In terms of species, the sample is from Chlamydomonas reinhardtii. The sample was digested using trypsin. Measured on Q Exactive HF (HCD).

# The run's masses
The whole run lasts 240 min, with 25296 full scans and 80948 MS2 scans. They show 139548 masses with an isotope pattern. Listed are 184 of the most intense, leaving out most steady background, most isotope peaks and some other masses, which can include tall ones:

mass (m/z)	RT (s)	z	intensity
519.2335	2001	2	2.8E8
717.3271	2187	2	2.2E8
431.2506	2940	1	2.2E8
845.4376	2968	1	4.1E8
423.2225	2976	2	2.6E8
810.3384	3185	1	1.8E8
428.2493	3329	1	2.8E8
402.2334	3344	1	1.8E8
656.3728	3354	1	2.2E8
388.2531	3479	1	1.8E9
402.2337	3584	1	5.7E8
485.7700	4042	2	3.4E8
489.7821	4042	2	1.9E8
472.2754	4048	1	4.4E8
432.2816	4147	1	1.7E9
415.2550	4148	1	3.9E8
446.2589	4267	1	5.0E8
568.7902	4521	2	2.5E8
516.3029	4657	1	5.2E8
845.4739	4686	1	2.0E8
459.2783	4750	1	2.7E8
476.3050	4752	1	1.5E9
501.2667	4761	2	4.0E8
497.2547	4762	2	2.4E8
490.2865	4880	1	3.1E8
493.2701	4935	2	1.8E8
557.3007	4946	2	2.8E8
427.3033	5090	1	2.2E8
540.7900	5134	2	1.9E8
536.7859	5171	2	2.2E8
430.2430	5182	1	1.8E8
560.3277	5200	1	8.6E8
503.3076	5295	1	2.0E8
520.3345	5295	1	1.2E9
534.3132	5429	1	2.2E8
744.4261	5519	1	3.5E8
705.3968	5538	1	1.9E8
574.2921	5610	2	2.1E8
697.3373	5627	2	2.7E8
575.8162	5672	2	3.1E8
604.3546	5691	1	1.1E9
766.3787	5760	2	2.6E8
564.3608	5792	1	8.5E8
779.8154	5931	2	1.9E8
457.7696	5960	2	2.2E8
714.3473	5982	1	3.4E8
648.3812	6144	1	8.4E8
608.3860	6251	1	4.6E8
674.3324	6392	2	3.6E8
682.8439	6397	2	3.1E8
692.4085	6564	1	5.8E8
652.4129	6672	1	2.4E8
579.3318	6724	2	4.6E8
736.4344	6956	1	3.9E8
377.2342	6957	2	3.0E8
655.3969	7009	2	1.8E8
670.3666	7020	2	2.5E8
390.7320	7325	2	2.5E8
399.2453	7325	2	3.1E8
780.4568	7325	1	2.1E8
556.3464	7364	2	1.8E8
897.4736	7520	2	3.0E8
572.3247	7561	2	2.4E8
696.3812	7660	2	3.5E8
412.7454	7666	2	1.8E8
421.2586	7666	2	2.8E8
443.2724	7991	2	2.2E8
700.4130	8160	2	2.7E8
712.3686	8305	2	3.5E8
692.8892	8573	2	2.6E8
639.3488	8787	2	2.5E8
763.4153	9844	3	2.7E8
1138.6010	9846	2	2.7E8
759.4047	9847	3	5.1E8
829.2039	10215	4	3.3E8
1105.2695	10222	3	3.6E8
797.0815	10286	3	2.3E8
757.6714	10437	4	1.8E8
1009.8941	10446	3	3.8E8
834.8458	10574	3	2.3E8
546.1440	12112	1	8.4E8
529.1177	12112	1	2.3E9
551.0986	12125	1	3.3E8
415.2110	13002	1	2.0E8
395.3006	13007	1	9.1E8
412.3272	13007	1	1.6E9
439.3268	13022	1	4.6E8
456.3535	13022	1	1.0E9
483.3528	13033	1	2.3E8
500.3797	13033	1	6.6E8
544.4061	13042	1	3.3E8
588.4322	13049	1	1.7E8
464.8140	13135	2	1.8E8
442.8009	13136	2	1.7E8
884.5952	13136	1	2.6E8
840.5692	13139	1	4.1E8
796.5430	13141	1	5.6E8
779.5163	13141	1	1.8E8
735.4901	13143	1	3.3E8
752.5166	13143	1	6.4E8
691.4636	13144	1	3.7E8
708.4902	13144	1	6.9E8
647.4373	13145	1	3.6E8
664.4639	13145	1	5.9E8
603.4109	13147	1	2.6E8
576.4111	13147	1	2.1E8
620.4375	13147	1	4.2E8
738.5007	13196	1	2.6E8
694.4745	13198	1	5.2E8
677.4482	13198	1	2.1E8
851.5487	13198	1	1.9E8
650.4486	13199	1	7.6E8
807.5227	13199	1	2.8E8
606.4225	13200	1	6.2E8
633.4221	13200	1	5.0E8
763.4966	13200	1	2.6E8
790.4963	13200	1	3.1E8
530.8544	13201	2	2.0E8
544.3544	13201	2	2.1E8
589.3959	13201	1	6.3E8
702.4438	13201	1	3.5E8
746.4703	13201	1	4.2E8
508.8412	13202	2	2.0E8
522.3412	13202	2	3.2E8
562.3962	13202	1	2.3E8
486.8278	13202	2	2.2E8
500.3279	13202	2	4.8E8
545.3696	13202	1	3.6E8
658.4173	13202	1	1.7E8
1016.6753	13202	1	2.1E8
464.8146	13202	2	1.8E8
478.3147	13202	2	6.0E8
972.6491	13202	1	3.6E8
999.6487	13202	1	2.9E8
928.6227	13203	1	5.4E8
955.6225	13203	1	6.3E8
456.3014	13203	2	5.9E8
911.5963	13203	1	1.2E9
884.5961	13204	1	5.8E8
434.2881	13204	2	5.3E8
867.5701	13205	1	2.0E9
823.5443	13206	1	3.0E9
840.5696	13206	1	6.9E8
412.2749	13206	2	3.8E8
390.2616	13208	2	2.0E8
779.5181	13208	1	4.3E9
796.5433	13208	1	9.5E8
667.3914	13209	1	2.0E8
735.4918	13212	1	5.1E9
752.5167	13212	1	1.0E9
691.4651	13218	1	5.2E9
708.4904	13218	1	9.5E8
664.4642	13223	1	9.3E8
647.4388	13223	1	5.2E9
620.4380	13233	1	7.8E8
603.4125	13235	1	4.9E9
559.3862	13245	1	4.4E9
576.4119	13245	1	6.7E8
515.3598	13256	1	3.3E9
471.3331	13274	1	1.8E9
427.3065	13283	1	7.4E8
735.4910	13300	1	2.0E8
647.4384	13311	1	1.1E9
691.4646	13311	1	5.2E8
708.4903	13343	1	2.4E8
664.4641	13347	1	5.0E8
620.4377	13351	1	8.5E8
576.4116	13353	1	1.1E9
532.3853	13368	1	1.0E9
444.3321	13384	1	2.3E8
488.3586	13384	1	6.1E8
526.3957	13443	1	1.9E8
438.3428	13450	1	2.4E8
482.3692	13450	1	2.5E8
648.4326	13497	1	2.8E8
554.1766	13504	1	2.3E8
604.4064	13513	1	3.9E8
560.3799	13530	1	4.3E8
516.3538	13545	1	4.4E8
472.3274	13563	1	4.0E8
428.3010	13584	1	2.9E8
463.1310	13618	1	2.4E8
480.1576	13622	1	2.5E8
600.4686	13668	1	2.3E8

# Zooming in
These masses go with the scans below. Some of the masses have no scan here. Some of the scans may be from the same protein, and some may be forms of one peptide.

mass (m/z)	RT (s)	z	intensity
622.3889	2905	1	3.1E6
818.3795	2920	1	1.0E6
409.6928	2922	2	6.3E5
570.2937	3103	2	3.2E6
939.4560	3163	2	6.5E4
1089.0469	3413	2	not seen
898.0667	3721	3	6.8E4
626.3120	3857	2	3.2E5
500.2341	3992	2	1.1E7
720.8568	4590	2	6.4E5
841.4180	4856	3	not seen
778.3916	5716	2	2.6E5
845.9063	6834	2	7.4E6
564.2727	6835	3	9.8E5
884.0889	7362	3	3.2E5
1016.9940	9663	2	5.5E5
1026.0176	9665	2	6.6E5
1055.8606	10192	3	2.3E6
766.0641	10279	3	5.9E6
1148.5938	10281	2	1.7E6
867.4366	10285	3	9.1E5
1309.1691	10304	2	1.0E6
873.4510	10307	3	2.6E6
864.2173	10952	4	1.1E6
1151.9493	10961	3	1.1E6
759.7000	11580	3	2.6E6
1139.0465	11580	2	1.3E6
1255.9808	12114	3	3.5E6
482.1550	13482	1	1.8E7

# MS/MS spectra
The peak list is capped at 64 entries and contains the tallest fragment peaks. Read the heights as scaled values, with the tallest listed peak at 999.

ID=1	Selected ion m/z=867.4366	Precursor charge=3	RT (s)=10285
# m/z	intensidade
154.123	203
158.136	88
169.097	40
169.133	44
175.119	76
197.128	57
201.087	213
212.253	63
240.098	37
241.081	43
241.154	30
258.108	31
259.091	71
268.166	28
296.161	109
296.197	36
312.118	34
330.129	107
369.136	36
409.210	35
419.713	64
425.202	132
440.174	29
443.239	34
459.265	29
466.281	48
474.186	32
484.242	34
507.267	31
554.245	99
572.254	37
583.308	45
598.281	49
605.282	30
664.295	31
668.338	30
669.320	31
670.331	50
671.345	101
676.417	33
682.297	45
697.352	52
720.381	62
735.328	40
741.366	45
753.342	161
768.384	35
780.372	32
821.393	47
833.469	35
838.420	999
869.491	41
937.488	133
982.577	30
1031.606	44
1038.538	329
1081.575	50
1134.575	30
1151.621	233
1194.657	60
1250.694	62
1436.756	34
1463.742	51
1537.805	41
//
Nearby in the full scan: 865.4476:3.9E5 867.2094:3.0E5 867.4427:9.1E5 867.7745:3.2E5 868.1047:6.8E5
Shortlist: {"(-17.03)-QIAEEQAGGPVTDAVITVPAYFGQR": "confident, 99%"}
From: Uncharacterized protein (CHLRE_10g439900v5, A0A2K3DAF7)
Fragment matches: 175.119: y1, 507.267: y4, 670.331: y5, 741.366: y6, 838.420: y7, 419.713: y7++, 937.488: y8, 1038.538: y9, 1151.621: y10, 1250.694: y11, 1436.756: y13, 1537.805: y14, 296.161: b3, 425.202: b4, 554.245: b5, 682.297: b6, 753.342: b7, 821.393: y7-NH3, 664.295: b6-H2O, 735.328: b7-H2O, 197.128: a2, 268.166: a3, 169.097: PA internal, 201.087: AE internal, 240.098: EQ-H2O internal, 241.081: EE-H2O internal, 258.108: EQ internal, 259.091: EE internal, 312.118: AEE-H2O internal, 330.129: AEE internal, 484.242: PVTDA internal, 583.308: PVTDAV internal

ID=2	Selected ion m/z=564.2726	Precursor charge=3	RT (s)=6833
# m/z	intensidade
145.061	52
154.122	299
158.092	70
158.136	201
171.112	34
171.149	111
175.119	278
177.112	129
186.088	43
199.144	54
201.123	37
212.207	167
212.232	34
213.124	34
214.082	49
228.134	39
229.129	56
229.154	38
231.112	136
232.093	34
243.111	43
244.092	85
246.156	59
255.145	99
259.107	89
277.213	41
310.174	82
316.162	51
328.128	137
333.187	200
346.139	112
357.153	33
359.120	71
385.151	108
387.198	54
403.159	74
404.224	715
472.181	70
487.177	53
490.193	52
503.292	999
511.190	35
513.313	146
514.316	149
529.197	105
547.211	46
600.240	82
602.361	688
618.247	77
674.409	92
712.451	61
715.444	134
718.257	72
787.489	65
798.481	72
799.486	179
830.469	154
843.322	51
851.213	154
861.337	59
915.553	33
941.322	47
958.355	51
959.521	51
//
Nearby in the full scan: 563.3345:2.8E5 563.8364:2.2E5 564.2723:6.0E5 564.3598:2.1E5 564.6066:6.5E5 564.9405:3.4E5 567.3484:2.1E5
Shortlist: {"(-17.03)-QFSGSGANEDIVVASAR": "confident, 99%"}
From: 2-isopropylmalate synthase (CHLRE_06g258733v5, A0A2K3DMI3)
Fragment matches: 175.119: y1, 246.156: y2, 333.187: y3, 404.224: y4, 503.292: y5, 602.361: y6, 715.444: y7, 830.469: y8, 959.521: y9, 259.107: b2, 346.139: b3, 403.159: b4, 490.193: b5, 547.211: b6, 618.247: b7, 861.337: b9, 158.092: y1-NH3, 229.129: y2-NH3, 316.162: y3-NH3, 387.198: y4-NH3, 328.128: b3-H2O, 385.151: b4-H2O, 472.181: b5-H2O, 529.197: b6-H2O, 600.240: b7-H2O, 843.322: b9-H2O, 958.355: b10-H2O, 231.112: a2, 145.061: SG internal, 171.112: VA internal, 171.149: VV-CO internal, 186.088: AN internal, 199.144: VV internal, 214.082: SGS-H2O internal, 232.093: SGS internal, 244.092: NE internal, 359.120: NED internal

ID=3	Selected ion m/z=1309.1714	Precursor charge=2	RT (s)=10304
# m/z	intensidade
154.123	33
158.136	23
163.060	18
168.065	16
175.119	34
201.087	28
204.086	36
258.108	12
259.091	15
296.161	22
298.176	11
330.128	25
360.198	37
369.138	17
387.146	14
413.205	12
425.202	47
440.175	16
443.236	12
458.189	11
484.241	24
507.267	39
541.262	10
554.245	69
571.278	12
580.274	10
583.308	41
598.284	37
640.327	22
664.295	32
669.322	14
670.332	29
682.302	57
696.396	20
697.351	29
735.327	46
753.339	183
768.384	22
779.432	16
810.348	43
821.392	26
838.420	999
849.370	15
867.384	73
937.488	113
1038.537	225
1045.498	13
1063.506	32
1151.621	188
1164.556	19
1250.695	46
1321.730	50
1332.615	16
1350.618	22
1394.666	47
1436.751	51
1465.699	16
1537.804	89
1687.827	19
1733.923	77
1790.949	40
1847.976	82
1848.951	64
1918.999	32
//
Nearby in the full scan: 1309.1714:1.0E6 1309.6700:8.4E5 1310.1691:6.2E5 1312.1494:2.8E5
Relative to scan 1, the neutral mass is about 17.04 Da heavier. Recurring here: that scan's y5, y7, y8, y9, y10, y11, y13 and y14. Moved by the same mass: scan 1's b5 to 571.278.
Shortlist: {"QIAEEQAGGPVTDAVITVPAYFGQR": "confident, 99%"}
From: Uncharacterized protein (CHLRE_10g439900v5, A0A2K3DAF7)
Fragment matches: 175.119: y1, 360.198: y3, 507.267: y4, 670.332: y5, 838.420: y7, 937.488: y8, 1038.537: y9, 1151.621: y10, 1250.695: y11, 1321.730: y12, 1436.751: y13, 1537.804: y14, 1733.923: y16, 1790.949: y17, 1847.976: y18, 1918.999: y19, 571.278: b5, 821.392: y7-NH3, 296.161: b3-NH3, 425.202: b4-NH3, 554.245: b5-NH3, 682.302: b6-NH3, 753.339: b7-NH3, 867.384: b9-NH3, 1063.506: b11-NH3, 1164.556: b12-NH3, 1350.618: b14-NH3, 201.087: AE internal, 258.108: EQ internal, 259.091: EE internal, 298.176: PVT internal, 330.128: AEE internal, 413.205: PVTD internal, 458.189: AEEQ internal, 484.241: PVTDA internal, 583.308: PVTDAV internal

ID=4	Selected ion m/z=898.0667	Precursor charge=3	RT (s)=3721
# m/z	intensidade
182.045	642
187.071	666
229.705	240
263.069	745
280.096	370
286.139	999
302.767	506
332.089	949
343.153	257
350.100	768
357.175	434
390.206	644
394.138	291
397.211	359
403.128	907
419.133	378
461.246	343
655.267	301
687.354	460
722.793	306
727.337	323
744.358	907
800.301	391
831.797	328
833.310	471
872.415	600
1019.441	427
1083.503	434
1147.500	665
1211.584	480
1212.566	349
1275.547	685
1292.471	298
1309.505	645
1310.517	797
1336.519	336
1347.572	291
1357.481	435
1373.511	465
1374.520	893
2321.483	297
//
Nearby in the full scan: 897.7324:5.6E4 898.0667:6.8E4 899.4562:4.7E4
Shortlist: {"DAVAGSGATDAEAGTAAGAGAM(+15.99)QGPEAGTGR isolated at M+1": "probable, 90%"}
From: FAST kinase leucine-rich domain-containing protein (CHLRE_06g272450v5, A0A2K3DNH6)
Fragment matches: 390.206: y4, 461.246: y5, 744.358: y8, 872.415: y9, 1019.441: y10, 1147.500: y12, 1275.547: y14, 187.071: b2, 286.139: b3, 357.175: b4, 727.337: y8-NH3, 1083.503: y12-CH4SO

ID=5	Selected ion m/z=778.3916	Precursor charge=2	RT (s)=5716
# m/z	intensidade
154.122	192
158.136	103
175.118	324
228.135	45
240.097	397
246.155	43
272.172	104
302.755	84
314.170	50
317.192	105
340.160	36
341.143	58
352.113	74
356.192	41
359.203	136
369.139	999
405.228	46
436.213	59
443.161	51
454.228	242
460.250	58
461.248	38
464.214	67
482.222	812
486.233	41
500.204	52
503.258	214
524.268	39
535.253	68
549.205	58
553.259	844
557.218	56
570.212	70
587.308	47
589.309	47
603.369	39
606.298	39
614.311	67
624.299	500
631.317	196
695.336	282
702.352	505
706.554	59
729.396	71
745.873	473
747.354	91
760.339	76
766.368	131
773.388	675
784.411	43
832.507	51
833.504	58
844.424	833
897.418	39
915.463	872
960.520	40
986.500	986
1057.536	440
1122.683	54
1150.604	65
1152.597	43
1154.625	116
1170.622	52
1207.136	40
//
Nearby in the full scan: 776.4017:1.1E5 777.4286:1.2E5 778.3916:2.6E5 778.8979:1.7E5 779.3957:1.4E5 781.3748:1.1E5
Shortlist: {"QQELAAAAAAQGEAAR": "confident, 99%"}
From: UBX domain-containing protein (CHLRE_04g230830v5, A0A2K3DUY4)
Fragment matches: 175.118: y1, 246.155: y2, 317.192: y3, 503.258: y5, 631.317: y6, 702.352: y7, 773.388: y8, 844.424: y9, 915.463: y10, 986.500: y11, 1057.536: y12, 1170.622: y13, 486.233: y5-NH3, 240.097: b2-NH3, 369.139: b3-NH3, 482.222: b4-NH3, 553.259: b5-NH3, 624.299: b6-NH3, 695.336: b7-NH3, 766.368: b8-NH3, 314.170: ELA internal

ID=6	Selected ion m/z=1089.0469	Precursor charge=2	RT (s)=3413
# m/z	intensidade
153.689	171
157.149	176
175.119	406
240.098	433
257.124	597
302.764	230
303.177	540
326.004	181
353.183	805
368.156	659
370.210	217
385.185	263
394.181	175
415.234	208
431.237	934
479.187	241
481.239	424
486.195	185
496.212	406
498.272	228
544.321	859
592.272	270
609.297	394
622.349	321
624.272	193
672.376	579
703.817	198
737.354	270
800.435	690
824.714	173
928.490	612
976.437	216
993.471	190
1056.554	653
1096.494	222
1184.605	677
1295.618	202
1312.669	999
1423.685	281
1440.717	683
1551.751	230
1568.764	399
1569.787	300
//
Shortlist: {"(-17.03)-QLQQQQQQQQQQQLQQR": "confident, 99%"}
From: SET domain-containing protein (CHLRE_17g742700v5, A0A2K3CRV2)
Fragment matches: 175.119: y1, 303.177: y2, 431.237: y3, 544.321: y4, 672.376: y5, 800.435: y6, 928.490: y7, 1056.554: y8, 1184.605: y9, 1312.669: y10, 1440.717: y11, 1568.764: y12, 353.183: b3, 481.239: b4, 609.297: b5, 737.354: b6, 993.471: b8, 1423.685: y11-NH3, 1551.751: y12-NH3, 592.272: b5-NH3, 976.437: b8-NH3, 257.124: QQ internal, 370.210: LQQ internal

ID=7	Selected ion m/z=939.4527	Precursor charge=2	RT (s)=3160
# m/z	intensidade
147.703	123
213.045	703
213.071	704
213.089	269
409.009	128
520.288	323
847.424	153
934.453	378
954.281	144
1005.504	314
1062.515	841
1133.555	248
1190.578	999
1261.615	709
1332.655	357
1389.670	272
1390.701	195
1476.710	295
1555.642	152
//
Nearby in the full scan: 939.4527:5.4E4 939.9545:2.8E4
Shortlist: {"AGVSSSGAAGAGASGSGSAELAR": "probable, 90%"}
From: type I protein arginine methyltransferase (CHLRE_16g685900v5, A0A2K3CUR3)
Fragment matches: 847.424: y9, 934.453: y10, 1005.504: y11, 1062.515: y12, 1133.555: y13, 1190.578: y14, 1261.615: y15, 1332.655: y16, 1389.670: y17, 1476.710: y18

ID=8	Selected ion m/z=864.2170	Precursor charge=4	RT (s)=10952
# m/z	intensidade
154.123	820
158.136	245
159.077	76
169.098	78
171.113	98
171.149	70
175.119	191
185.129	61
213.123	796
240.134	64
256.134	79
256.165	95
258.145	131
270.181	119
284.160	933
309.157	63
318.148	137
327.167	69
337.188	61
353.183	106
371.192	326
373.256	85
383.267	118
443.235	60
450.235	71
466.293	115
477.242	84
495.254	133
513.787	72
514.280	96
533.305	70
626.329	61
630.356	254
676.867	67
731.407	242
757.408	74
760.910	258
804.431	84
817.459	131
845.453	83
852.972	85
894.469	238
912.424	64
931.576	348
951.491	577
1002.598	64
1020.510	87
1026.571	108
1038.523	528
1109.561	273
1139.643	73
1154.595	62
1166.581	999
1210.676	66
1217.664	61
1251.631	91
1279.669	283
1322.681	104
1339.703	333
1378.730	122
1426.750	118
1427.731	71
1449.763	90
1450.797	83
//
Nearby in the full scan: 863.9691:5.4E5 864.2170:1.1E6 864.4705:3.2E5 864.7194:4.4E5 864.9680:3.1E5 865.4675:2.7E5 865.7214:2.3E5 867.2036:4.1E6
Shortlist: {"AQAVASPAPASAPMKTNVAKIAVLGASGYTGAEVVR": "probable, 90%"}
From: Probable N-acetyl-gamma-glutamyl-phosphate reductase, chloroplastic (CHLRE_03g146187v5, A8J2X6)
Fragment matches: 175.119: y1, 373.256: y3, 630.356: y6, 731.407: y7, 894.469: y8, 1038.523: y10, 1109.561: y11, 1166.581: y12, 1279.669: y13, 1449.763: y15, 951.491: b11, 1020.510: y10-H2O, 353.183: b4-NH3, 240.134: APA internal, 258.145: VAS internal, 270.181: VLG internal, 327.167: ASPA internal, 337.188: PAPA internal, 495.254: PAPASA internal

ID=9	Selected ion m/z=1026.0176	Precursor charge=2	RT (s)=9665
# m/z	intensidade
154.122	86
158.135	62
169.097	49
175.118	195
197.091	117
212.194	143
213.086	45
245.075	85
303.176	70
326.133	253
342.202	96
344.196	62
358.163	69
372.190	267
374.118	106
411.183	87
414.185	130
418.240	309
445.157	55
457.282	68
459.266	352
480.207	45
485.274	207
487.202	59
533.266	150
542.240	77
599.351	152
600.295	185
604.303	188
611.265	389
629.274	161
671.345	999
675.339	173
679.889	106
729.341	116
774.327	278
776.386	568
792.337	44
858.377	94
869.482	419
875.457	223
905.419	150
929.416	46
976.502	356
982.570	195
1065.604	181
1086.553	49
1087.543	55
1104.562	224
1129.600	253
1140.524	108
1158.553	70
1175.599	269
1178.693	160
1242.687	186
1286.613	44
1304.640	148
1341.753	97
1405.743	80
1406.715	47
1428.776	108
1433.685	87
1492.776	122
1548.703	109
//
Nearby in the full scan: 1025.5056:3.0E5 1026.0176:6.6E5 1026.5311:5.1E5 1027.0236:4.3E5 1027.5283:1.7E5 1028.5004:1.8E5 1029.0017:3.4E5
Shortlist: {"QFLLDEEAQTVTAADGSVR isolated at M+1": "likely, 80%", "Q(+0.98)FLLDEEAQTVTAADGSVR": "unlikely, 15%"}
From: Uncharacterized protein (CHLRE_14g613850v5, A0A2K3CXH7)
Fragment matches for the leading candidate: 175.118: y1, 418.240: y4, 533.266: y5, 604.303: y6, 675.339: y7, 776.386: y8, 875.457: y9, 976.502: y10, 1104.562: y11, 1175.599: y12, 1304.640: y13, 1433.685: y14, 1548.703: y15, 344.196: y3-NH3, 1086.553: y11-H2O, 1087.543: y11-NH3, 372.190: b3-NH3, 485.274: b4-NH3, 600.295: b5-NH3, 729.341: b6-NH3, 929.416: b8-NH3, 342.202: LLD internal, 358.163: LDE internal, 374.118: DEE internal, 445.157: DEEA internal, 487.202: LDEE internal

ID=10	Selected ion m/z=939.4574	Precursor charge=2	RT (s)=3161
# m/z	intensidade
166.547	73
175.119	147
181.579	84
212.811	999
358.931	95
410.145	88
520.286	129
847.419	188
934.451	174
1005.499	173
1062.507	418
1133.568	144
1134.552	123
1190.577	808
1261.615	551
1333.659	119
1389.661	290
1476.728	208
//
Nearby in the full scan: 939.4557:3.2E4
Same precursor as scan 7 and at about the same time. The peaks in common include that scan's y10, y11, y12, y13, y14, y15, y17 and y18.
Shortlist: {"AGVSSSGAAGAGASGSGSAELAR": "probable, 90%"}
From: type I protein arginine methyltransferase (CHLRE_16g685900v5, A0A2K3CUR3)
Fragment matches: 175.119: y1, 847.419: y9, 934.451: y10, 1005.499: y11, 1062.507: y12, 1133.568: y13, 1190.577: y14, 1261.615: y15, 1389.661: y17, 1476.728: y18

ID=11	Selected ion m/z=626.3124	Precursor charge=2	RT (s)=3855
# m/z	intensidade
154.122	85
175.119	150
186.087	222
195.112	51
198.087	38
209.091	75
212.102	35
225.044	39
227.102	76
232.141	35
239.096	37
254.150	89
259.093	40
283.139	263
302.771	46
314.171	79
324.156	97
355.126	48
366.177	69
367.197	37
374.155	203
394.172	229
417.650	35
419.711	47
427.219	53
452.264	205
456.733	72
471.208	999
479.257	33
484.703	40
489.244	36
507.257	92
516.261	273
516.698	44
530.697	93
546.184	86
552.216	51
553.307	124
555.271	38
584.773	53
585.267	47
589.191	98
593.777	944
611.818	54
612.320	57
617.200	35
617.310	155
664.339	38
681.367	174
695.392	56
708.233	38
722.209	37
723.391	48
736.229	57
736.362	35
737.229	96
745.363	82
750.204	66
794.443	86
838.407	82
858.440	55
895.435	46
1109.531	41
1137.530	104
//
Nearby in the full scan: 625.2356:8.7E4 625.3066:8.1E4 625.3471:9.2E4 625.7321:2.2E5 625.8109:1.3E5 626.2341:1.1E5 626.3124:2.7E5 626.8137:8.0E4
Shortlist: {"(-17.03)-QPGQLQTPPM(+15.99)R": "confident, 99%"}
From: SET domain-containing protein (CHLRE_17g742700v5, A0A2K3CRV2)
Fragment matches: 175.119: y1, 516.261: y4, 617.310: y5, 745.363: y6, 858.440: y7, 209.091: b2, 394.172: b4, 507.257: b5, 736.362: b7, 452.264: y4-CH4SO, 553.307: y5-CH4SO, 681.367: y6-CH4SO, 489.244: b5-H2O, 366.177: a4

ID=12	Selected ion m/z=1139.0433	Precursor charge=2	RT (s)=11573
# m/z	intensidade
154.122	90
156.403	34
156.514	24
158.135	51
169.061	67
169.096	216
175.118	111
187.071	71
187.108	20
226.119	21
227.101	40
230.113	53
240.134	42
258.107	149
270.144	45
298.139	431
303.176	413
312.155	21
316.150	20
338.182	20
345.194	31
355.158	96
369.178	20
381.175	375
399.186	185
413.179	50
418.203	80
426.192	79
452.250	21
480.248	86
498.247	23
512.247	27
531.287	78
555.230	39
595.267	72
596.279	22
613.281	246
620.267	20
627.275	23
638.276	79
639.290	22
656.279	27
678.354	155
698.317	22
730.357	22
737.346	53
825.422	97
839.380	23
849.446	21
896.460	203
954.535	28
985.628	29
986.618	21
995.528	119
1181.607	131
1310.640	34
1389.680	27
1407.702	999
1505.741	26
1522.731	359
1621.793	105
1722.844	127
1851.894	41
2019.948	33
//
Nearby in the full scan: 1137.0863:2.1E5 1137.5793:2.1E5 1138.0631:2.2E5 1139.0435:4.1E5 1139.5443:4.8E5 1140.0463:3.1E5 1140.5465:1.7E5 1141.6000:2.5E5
Shortlist: {"(+42.01)-SGAPAETVDPEWVAFFIDGAR": "confident, 99%"}
From: Uncharacterized protein (CHLRE_12g484500v5, A0A2K3D1P6)
Fragment matches: 175.118: y1, 303.176: y3, 418.203: y4, 531.287: y5, 678.354: y6, 825.422: y7, 896.460: y8, 995.528: y9, 1181.607: y10, 1310.640: y11, 1407.702: y12, 1522.731: y13, 1621.793: y14, 1722.844: y15, 1851.894: y16, 187.071: b2, 258.107: b3, 355.158: b4, 426.192: b5, 656.279: b7, 1389.680: y12-H2O, 169.061: b2-H2O, 638.276: b7-H2O, 737.346: b8-H2O, 230.113: a3, 169.096: AP internal, 226.119: GAP internal, 227.101: PE internal, 240.134: APA internal, 298.139: PAE internal, 312.155: VDP internal, 316.150: TVD internal, 369.178: APAE internal, 399.186: PAET internal, 413.179: PEW internal, 512.247: PEWV internal, 613.281: PAETVD internal, 730.357: PEWVAF internal

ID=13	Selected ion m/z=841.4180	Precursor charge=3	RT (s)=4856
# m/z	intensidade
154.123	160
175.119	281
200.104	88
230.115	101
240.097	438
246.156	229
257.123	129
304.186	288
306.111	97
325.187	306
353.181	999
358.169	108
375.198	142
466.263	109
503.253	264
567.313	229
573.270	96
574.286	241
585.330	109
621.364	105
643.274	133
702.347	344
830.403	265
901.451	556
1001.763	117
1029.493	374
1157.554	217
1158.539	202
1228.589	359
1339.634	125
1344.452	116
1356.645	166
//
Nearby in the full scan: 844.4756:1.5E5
Shortlist: {"(-17.03)-QQLLTQQQSQQAQQAQQAQEAR": "confident, 99%"}
From: Protein kinase domain-containing protein (CHLRE_01g036900v5, A0A2K3E743)
Fragment matches: 175.119: y1, 246.156: y2, 375.198: y3, 503.253: y4, 574.286: y5, 702.347: y6, 830.403: y7, 901.451: y8, 1029.493: y9, 1157.554: y10, 1228.589: y11, 1356.645: y12, 240.097: b2, 353.181: b3, 466.263: b4, 567.313: b5, 358.169: y3-NH3, 1339.634: y12-NH3, 325.187: a3, 200.104: QA internal, 257.123: QQ internal

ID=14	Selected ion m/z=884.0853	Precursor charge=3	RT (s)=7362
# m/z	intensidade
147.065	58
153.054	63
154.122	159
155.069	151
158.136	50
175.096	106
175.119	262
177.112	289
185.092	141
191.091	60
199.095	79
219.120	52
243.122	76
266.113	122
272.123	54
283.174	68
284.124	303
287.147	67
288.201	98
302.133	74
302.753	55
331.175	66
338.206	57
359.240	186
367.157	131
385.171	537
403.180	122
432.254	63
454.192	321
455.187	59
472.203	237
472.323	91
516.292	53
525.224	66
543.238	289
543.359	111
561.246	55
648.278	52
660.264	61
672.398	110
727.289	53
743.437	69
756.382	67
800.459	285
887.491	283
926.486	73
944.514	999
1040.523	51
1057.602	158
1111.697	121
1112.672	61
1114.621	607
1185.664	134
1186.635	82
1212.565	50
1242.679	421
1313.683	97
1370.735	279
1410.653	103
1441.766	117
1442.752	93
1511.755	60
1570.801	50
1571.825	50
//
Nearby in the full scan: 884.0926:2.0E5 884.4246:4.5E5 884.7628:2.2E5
Shortlist: {"(+42.01)-ASTTSASGSGSGSEAGAGAGLGSGAEALALR": "confident, 99%"}
From: SnoaL-like domain-containing protein (CHLRE_09g408750v5, A0A2K3DFF4)
Fragment matches: 175.119: y1, 288.201: y2, 359.240: y3, 472.323: y4, 543.359: y5, 672.398: y6, 743.437: y7, 800.459: y8, 887.491: y9, 944.514: y10, 1057.602: y11, 1114.621: y12, 1185.664: y13, 1242.679: y14, 1370.735: y16, 1441.766: y17, 1570.801: y18, 302.133: b3, 403.180: b4, 561.246: b6, 648.278: b7, 284.124: b3-H2O, 385.171: b4-H2O, 472.203: b5-H2O, 543.238: b6-H2O, 272.123: AEA internal

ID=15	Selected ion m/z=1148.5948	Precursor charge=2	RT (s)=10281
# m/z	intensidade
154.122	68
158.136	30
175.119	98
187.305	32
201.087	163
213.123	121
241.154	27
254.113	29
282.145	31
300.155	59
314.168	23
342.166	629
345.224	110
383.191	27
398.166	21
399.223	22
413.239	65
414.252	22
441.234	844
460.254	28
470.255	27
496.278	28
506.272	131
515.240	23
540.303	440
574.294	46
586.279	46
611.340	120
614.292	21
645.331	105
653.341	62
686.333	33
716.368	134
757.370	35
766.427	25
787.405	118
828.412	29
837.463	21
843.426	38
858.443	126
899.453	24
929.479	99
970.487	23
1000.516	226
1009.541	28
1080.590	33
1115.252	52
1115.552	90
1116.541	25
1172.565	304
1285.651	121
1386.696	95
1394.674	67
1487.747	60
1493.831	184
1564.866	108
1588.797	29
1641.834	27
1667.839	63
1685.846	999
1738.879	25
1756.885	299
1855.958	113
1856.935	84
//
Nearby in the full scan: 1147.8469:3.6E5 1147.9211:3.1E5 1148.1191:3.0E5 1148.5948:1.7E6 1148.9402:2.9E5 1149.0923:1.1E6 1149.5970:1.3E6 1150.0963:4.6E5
Shortlist: {"VEGAASAAAAAAAAAAAAAAAAAAAAEGR": "probable, 90%"}
From: SHSP domain-containing protein (CHLRE_14g616400v5, A0A2K3CXM3)
Fragment matches: 175.119: y1, 574.294: y6, 645.331: y7, 716.368: y8, 787.405: y9, 858.443: y10, 929.479: y11, 1000.516: y12, 515.240: b6, 586.279: b7

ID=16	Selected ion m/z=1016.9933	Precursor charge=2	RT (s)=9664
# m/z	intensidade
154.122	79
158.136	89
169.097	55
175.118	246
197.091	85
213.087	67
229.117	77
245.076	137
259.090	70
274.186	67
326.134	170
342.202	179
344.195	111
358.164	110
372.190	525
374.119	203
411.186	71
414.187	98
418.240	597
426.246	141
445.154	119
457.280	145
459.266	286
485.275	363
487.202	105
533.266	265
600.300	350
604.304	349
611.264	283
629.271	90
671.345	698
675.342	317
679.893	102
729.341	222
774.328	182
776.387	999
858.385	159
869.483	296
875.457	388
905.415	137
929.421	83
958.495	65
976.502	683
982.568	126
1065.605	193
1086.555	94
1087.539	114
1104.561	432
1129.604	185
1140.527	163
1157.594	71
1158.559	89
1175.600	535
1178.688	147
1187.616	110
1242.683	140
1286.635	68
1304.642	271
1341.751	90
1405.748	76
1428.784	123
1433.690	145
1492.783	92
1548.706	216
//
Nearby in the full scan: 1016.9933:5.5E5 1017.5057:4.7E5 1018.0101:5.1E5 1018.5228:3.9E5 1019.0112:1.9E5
Shortlist: {"(-17.03)-QFLLDEEAQTVTAADGSVR": "confident, 99%"}
From: Uncharacterized protein (CHLRE_14g613850v5, A0A2K3CXH7)
Fragment matches: 175.118: y1, 274.186: y2, 418.240: y4, 533.266: y5, 604.304: y6, 675.342: y7, 776.387: y8, 875.457: y9, 976.502: y10, 1104.561: y11, 1175.600: y12, 1304.642: y13, 1433.690: y14, 1548.706: y15, 372.190: b3, 485.275: b4, 600.300: b5, 729.341: b6, 858.385: b7, 929.421: b8, 958.495: y10-H2O, 1086.555: y11-H2O, 1087.539: y11-NH3, 1157.594: y12-H2O, 1286.635: y13-H2O, 1140.527: b10-H2O, 344.195: a3, 457.280: a4, 229.117: LD internal, 245.076: DE internal, 259.090: EE internal, 342.202: LLD internal, 374.119: DEE internal, 445.154: DEEA internal, 487.202: LDEE internal

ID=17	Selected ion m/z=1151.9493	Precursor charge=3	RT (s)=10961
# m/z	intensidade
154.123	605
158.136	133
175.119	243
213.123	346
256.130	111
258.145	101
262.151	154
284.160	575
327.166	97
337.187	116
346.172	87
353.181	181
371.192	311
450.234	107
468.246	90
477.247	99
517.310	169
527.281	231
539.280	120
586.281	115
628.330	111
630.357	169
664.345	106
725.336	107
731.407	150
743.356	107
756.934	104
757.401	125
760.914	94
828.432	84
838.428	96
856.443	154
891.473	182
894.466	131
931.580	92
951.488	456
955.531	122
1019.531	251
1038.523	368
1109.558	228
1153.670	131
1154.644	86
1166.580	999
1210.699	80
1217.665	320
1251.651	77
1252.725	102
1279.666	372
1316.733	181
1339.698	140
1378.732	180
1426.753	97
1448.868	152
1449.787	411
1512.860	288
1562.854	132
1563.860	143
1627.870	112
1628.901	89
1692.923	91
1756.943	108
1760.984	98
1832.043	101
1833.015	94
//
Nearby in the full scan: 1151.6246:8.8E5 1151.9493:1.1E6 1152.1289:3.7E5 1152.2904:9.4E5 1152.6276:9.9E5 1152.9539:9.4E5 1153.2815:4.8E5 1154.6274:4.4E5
Same neutral mass as scan 8, in a different charge state and at about the same time. Recurring here: scan 8's y1, y6, y7, y8, y10, y11, y12 and y13.
Shortlist: {"AQAVASPAPASAPMKTNVAKIAVLGASGYTGAEVVR": "probable, 85%"}
From: Probable N-acetyl-gamma-glutamyl-phosphate reductase, chloroplastic (CHLRE_03g146187v5, A8J2X6)
Fragment matches: 175.119: y1, 630.357: y6, 731.407: y7, 894.466: y8, 1038.523: y10, 1109.558: y11, 1166.580: y12, 1279.666: y13, 1562.854: y16, 1627.870: y34++, 951.488: b11, 353.181: b4-NH3, 838.428: b18-NH3++, 256.130: ASP internal, 258.145: VAS internal, 327.166: ASPA internal, 337.187: PAPA internal, 1563.860: y16 M+1

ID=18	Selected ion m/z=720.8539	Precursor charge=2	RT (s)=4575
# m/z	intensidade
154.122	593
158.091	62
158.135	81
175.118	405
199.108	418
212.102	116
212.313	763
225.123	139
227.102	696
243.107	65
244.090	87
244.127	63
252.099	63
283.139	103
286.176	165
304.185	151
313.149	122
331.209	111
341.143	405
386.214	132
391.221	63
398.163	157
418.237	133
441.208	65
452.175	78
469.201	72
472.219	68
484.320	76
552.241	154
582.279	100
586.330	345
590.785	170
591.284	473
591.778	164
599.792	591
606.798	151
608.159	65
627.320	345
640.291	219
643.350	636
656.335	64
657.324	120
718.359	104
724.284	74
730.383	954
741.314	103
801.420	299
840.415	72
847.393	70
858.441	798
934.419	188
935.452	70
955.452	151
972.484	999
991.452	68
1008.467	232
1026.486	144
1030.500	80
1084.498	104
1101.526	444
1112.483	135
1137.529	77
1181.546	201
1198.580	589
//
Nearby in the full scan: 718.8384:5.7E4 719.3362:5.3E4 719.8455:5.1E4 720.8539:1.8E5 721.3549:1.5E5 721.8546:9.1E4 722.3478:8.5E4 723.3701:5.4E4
Shortlist: {"(+42.01)-SLPENGASGPASGVR": "confident, 99%"}
From: UDENN domain-containing protein (CHLRE_14g633500v5, A0A2K3CYX7)
Fragment matches: 175.118: y1, 331.209: y3, 418.237: y4, 586.330: y6, 643.350: y7, 730.383: y8, 801.420: y9, 858.441: y10, 972.484: y11, 1101.526: y12, 1198.580: y13, 599.792: y13++, 656.335: y14++, 640.291: b6, 158.091: y1-NH3, 955.452: y11-NH3, 1084.498: y12-NH3, 1181.546: y13-NH3, 590.785: y13-H2O++, 591.284: y13-NH3++, 225.123: b2-H2O, 934.419: b10-H2O, 199.108: PE-CO internal, 227.102: PE internal, 243.107: NGA internal, 244.090: EN internal, 244.127: SGV internal, 313.149: ASGP internal, 341.143: PEN internal, 398.163: PENG internal, 469.201: PENGA internal

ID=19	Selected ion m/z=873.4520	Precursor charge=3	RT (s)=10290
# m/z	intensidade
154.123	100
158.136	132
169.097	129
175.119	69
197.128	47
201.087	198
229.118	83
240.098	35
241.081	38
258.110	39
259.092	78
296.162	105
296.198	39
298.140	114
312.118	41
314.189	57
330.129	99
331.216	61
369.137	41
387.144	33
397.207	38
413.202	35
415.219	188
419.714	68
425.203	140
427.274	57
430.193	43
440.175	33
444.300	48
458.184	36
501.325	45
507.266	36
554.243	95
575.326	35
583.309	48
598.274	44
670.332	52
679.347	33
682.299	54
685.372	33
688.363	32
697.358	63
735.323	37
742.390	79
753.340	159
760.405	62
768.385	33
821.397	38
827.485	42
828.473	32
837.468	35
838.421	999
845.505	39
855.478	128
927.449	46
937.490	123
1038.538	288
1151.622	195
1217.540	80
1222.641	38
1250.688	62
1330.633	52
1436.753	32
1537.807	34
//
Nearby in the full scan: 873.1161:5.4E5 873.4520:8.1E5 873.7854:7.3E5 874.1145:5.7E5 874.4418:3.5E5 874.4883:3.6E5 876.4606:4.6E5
Shortlist: {"QIAEEQAGGPVTDAVITVPAYFGQR isolated at M+1": "likely, 65%", "Q(+0.98)IAEEQAGGPVTDAVITVPAYFGQR": "unlikely, 25%"}
From: Uncharacterized protein (CHLRE_10g439900v5, A0A2K3DAF7)
Fragment matches for the leading candidate: 175.119: y1, 507.266: y4, 670.332: y5, 838.421: y7, 419.714: y7++, 937.490: y8, 1038.538: y9, 1151.622: y10, 1250.688: y11, 1436.753: y13, 1537.807: y14, 821.397: y7-NH3, 760.405: y14-H2O++, 296.162: b3-NH3, 425.203: b4-NH3, 554.243: b5-NH3, 682.299: b6-NH3, 753.340: b7-NH3, 169.097: PA internal, 197.128: PV internal, 201.087: AE internal, 240.098: EQ-H2O internal, 241.081: EE-H2O internal, 258.110: EQ internal, 259.092: EE internal, 312.118: AEE-H2O internal, 330.129: AEE internal, 413.202: PVTD internal, 583.309: PVTDAV internal

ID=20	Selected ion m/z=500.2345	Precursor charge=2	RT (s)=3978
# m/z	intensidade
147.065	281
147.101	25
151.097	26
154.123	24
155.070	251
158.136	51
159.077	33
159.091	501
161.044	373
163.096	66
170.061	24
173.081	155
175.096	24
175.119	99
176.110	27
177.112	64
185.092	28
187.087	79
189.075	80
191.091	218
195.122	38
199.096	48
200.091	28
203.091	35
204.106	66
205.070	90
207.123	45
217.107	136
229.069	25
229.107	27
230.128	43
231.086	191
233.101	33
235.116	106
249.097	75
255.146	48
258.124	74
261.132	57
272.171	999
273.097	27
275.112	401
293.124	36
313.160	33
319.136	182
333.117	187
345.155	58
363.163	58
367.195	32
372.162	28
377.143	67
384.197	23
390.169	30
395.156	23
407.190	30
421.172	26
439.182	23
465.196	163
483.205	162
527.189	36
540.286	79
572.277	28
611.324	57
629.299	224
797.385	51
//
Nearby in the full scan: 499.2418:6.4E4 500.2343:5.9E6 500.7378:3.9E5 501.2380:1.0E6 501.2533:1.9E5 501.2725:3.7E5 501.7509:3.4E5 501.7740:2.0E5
Shortlist: {"(+42.01)-AAWGQGDPR": "confident, 98%"}
From: Activator of Hsp90 ATPase AHSA1-like N-terminal domain-containing protein (CHLRE_08g358539v5, A0A2K3DG66)
Fragment matches: 175.119: y1, 272.171: y2, 572.277: y5, 629.299: y6, 185.092: b2, 255.146: y2-NH3, 159.091: immonium W

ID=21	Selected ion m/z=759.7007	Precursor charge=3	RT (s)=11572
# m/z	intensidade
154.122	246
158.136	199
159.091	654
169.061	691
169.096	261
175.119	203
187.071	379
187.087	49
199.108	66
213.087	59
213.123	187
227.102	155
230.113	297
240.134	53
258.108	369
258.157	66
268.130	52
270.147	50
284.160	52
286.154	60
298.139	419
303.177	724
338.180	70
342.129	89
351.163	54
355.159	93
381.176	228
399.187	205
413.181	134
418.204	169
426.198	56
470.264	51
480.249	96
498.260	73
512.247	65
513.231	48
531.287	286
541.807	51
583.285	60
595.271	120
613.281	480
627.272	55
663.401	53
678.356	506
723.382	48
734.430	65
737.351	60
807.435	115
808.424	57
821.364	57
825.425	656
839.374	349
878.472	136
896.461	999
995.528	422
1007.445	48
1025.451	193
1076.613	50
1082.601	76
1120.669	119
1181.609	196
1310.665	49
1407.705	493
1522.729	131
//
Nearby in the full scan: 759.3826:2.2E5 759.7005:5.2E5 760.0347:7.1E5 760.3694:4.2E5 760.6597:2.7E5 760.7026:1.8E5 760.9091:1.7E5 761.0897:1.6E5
Same neutral mass as scan 12, in a different charge state and at about the same time. Recurring here: that scan's y5, y6, y7, y8, y9, y10, y12 and y13.
Shortlist: {"(+42.01)-SGAPAETVDPEWVAFFIDGAR": "confident, 99%"}
From: Uncharacterized protein (CHLRE_12g484500v5, A0A2K3D1P6)
Fragment matches: 175.119: y1, 303.177: y3, 418.204: y4, 531.287: y5, 678.356: y6, 825.425: y7, 896.461: y8, 995.528: y9, 1181.609: y10, 1407.705: y12, 1522.729: y13, 187.071: b2, 258.108: b3, 355.159: b4, 426.198: b5, 286.154: y3-NH3, 169.061: b2-H2O, 737.351: b8-H2O, 230.113: a3, 169.096: AP internal, 199.108: PE-CO internal, 213.087: DP internal, 227.102: PE internal, 240.134: APA internal, 298.139: PAE internal, 342.129: DPE internal, 399.187: PAET internal, 413.181: PEW internal, 512.247: PEWV internal, 583.285: PEWVA internal, 613.281: PAETVD internal, 159.091: immonium W

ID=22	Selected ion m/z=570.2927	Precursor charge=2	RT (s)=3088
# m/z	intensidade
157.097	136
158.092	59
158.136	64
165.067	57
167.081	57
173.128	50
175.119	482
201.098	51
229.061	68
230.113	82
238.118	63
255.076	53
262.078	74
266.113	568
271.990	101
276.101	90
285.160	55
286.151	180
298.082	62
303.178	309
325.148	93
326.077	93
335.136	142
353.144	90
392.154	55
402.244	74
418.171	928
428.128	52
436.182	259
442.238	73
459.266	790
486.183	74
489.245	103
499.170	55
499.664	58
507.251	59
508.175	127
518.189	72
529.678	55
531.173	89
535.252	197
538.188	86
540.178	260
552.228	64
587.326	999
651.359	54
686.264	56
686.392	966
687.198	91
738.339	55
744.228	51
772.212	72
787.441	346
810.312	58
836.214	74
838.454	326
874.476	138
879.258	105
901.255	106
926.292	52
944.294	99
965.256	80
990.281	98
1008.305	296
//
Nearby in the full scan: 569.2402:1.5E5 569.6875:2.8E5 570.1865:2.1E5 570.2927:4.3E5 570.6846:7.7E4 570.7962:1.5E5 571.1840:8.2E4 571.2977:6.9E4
Shortlist: {"(-17.03)-QGPSTVQGVQR": "confident, 99%"}
From: Reverse transcriptase domain-containing protein (CHLRE_03g208550v5, A0A2K3DYW5)
Fragment matches: 175.119: y1, 303.178: y2, 402.244: y3, 459.266: y4, 587.326: y5, 686.392: y6, 787.441: y7, 874.476: y8, 266.113: b3, 353.144: b4, 738.339: b8, 158.092: y1-NH3, 286.151: y2-NH3, 442.238: y4-NH3, 335.136: b4-H2O, 436.182: b5-H2O, 535.252: b6-H2O, 238.118: a3, 325.148: a4, 157.097: GV internal

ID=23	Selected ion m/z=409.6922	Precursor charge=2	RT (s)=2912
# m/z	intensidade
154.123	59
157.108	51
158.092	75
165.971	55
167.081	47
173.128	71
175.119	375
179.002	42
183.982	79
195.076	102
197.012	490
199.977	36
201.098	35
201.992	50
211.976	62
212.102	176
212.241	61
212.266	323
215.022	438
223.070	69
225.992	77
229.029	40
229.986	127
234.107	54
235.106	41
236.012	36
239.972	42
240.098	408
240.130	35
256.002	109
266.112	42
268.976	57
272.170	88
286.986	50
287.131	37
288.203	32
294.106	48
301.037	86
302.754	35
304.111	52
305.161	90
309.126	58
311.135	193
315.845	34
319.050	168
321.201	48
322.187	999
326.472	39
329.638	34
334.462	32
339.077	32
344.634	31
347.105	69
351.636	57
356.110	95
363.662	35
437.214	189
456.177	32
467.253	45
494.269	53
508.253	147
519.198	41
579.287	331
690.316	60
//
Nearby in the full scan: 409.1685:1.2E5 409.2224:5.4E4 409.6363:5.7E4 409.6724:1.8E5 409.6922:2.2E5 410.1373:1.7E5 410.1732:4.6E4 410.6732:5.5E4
Shortlist: {"(-17.03)-QQAADFR": "confident, 99%"}
From: Proteasome subunit alpha type (CHLRE_17g705400v5, A8IRE2)
Fragment matches: 175.119: y1, 322.187: y2, 437.214: y3, 508.253: y4, 579.287: y5, 240.098: b2, 311.135: b3, 157.108: y1-H2O, 158.092: y1-NH3, 305.161: y2-NH3, 690.316: y6-NH3, 223.070: b2-NH3, 294.106: b3-NH3, 212.102: a2

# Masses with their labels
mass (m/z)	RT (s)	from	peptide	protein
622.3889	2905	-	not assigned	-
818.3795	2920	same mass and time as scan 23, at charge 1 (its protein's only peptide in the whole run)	(-17.03)-QQAADFR	Proteasome subunit alpha type (A8IRE2) (rests on one peptide)
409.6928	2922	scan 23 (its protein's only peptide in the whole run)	(-17.03)-QQAADFR	Proteasome subunit alpha type (A8IRE2) (rests on one peptide)
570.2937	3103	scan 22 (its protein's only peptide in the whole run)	(-17.03)-QGPSTVQGVQR	Reverse transcriptase domain-containing protein (A0A2K3DYW5) (rests on one peptide)
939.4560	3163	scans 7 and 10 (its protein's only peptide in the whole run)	AGVSSSGAAGAGASGSGSAELAR	type I protein arginine methyltransferase (A0A2K3CUR3) (rests on one peptide)
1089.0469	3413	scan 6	(-17.03)-QLQQQQQQQQQQQLQQR	SET domain-containing protein (A0A2K3CRV2)
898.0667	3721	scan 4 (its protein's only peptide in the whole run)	DAVAGSGATDAEAGTAAGAGAM(+15.99)QGPEAGTGR isolated at M+1	FAST kinase leucine-rich domain-containing protein (A0A2K3DNH6) (rests on one peptide)
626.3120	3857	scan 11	(-17.03)-QPGQLQTPPM(+15.99)R	SET domain-containing protein (A0A2K3CRV2)
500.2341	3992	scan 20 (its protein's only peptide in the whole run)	(+42.01)-AAWGQGDPR	Activator of Hsp90 ATPase AHSA1-like N-terminal domain-containing protein (A0A2K3DG66) (rests on one peptide)
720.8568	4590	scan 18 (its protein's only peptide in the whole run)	(+42.01)-SLPENGASGPASGVR	UDENN domain-containing protein (A0A2K3CYX7) (rests on one peptide)
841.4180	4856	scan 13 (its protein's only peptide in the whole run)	(-17.03)-QQLLTQQQSQQAQQAQQAQEAR	Protein kinase domain-containing protein (A0A2K3E743) (rests on one peptide)
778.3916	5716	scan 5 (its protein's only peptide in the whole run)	QQELAAAAAAQGEAAR	UBX domain-containing protein (A0A2K3DUY4) (rests on one peptide)
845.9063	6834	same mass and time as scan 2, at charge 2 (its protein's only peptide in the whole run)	(-17.03)-QFSGSGANEDIVVASAR	2-isopropylmalate synthase (A0A2K3DMI3) (rests on one peptide)
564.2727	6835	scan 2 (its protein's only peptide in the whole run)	(-17.03)-QFSGSGANEDIVVASAR	2-isopropylmalate synthase (A0A2K3DMI3) (rests on one peptide)
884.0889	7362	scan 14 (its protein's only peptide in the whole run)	(+42.01)-ASTTSASGSGSGSEAGAGAGLGSGAEALALR	SnoaL-like domain-containing protein (A0A2K3DFF4) (rests on one peptide)
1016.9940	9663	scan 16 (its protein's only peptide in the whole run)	(-17.03)-QFLLDEEAQTVTAADGSVR	Uncharacterized protein (A0A2K3CXH7) (rests on one peptide)
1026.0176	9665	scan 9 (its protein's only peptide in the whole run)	QFLLDEEAQTVTAADGSVR isolated at M+1 (uncertain)	Uncharacterized protein (A0A2K3CXH7) (rests on one peptide)
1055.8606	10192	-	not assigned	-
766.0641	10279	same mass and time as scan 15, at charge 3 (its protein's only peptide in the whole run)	VEGAASAAAAAAAAAAAAAAAAAAAAEGR	SHSP domain-containing protein (A0A2K3CXM3) (rests on one peptide)
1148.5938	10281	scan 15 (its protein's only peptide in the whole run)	VEGAASAAAAAAAAAAAAAAAAAAAAEGR	SHSP domain-containing protein (A0A2K3CXM3) (rests on one peptide)
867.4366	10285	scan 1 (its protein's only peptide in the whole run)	(-17.03)-QIAEEQAGGPVTDAVITVPAYFGQR	Uncharacterized protein (A0A2K3DAF7) (rests on one peptide)
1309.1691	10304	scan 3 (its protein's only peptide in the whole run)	QIAEEQAGGPVTDAVITVPAYFGQR	Uncharacterized protein (A0A2K3DAF7) (rests on one peptide)
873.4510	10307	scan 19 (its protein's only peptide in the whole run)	QIAEEQAGGPVTDAVITVPAYFGQR isolated at M+1 (uncertain)	Uncharacterized protein (A0A2K3DAF7) (rests on one peptide)
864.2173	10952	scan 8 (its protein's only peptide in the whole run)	AQAVASPAPASAPMKTNVAKIAVLGASGYTGAEVVR	Probable N-acetyl-gamma-glutamyl-phosphate reductase, chloroplastic (A8J2X6) (rests on one peptide)
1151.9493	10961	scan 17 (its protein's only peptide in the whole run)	AQAVASPAPASAPMKTNVAKIAVLGASGYTGAEVVR	Probable N-acetyl-gamma-glutamyl-phosphate reductase, chloroplastic (A8J2X6) (rests on one peptide)
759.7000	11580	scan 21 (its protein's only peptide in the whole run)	(+42.01)-SGAPAETVDPEWVAFFIDGAR	Uncharacterized protein (A0A2K3D1P6) (rests on one peptide)
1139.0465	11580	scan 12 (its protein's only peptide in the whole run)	(+42.01)-SGAPAETVDPEWVAFFIDGAR	Uncharacterized protein (A0A2K3D1P6) (rests on one peptide)
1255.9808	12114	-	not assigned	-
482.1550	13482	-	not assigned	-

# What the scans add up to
- Scans 6 and 11: 2 peptides of SET domain-containing protein (CHLRE_17g742700v5, A0A2K3CRV2). These scans cover residues 284-300 and 1222-1232 of its 1791 residues.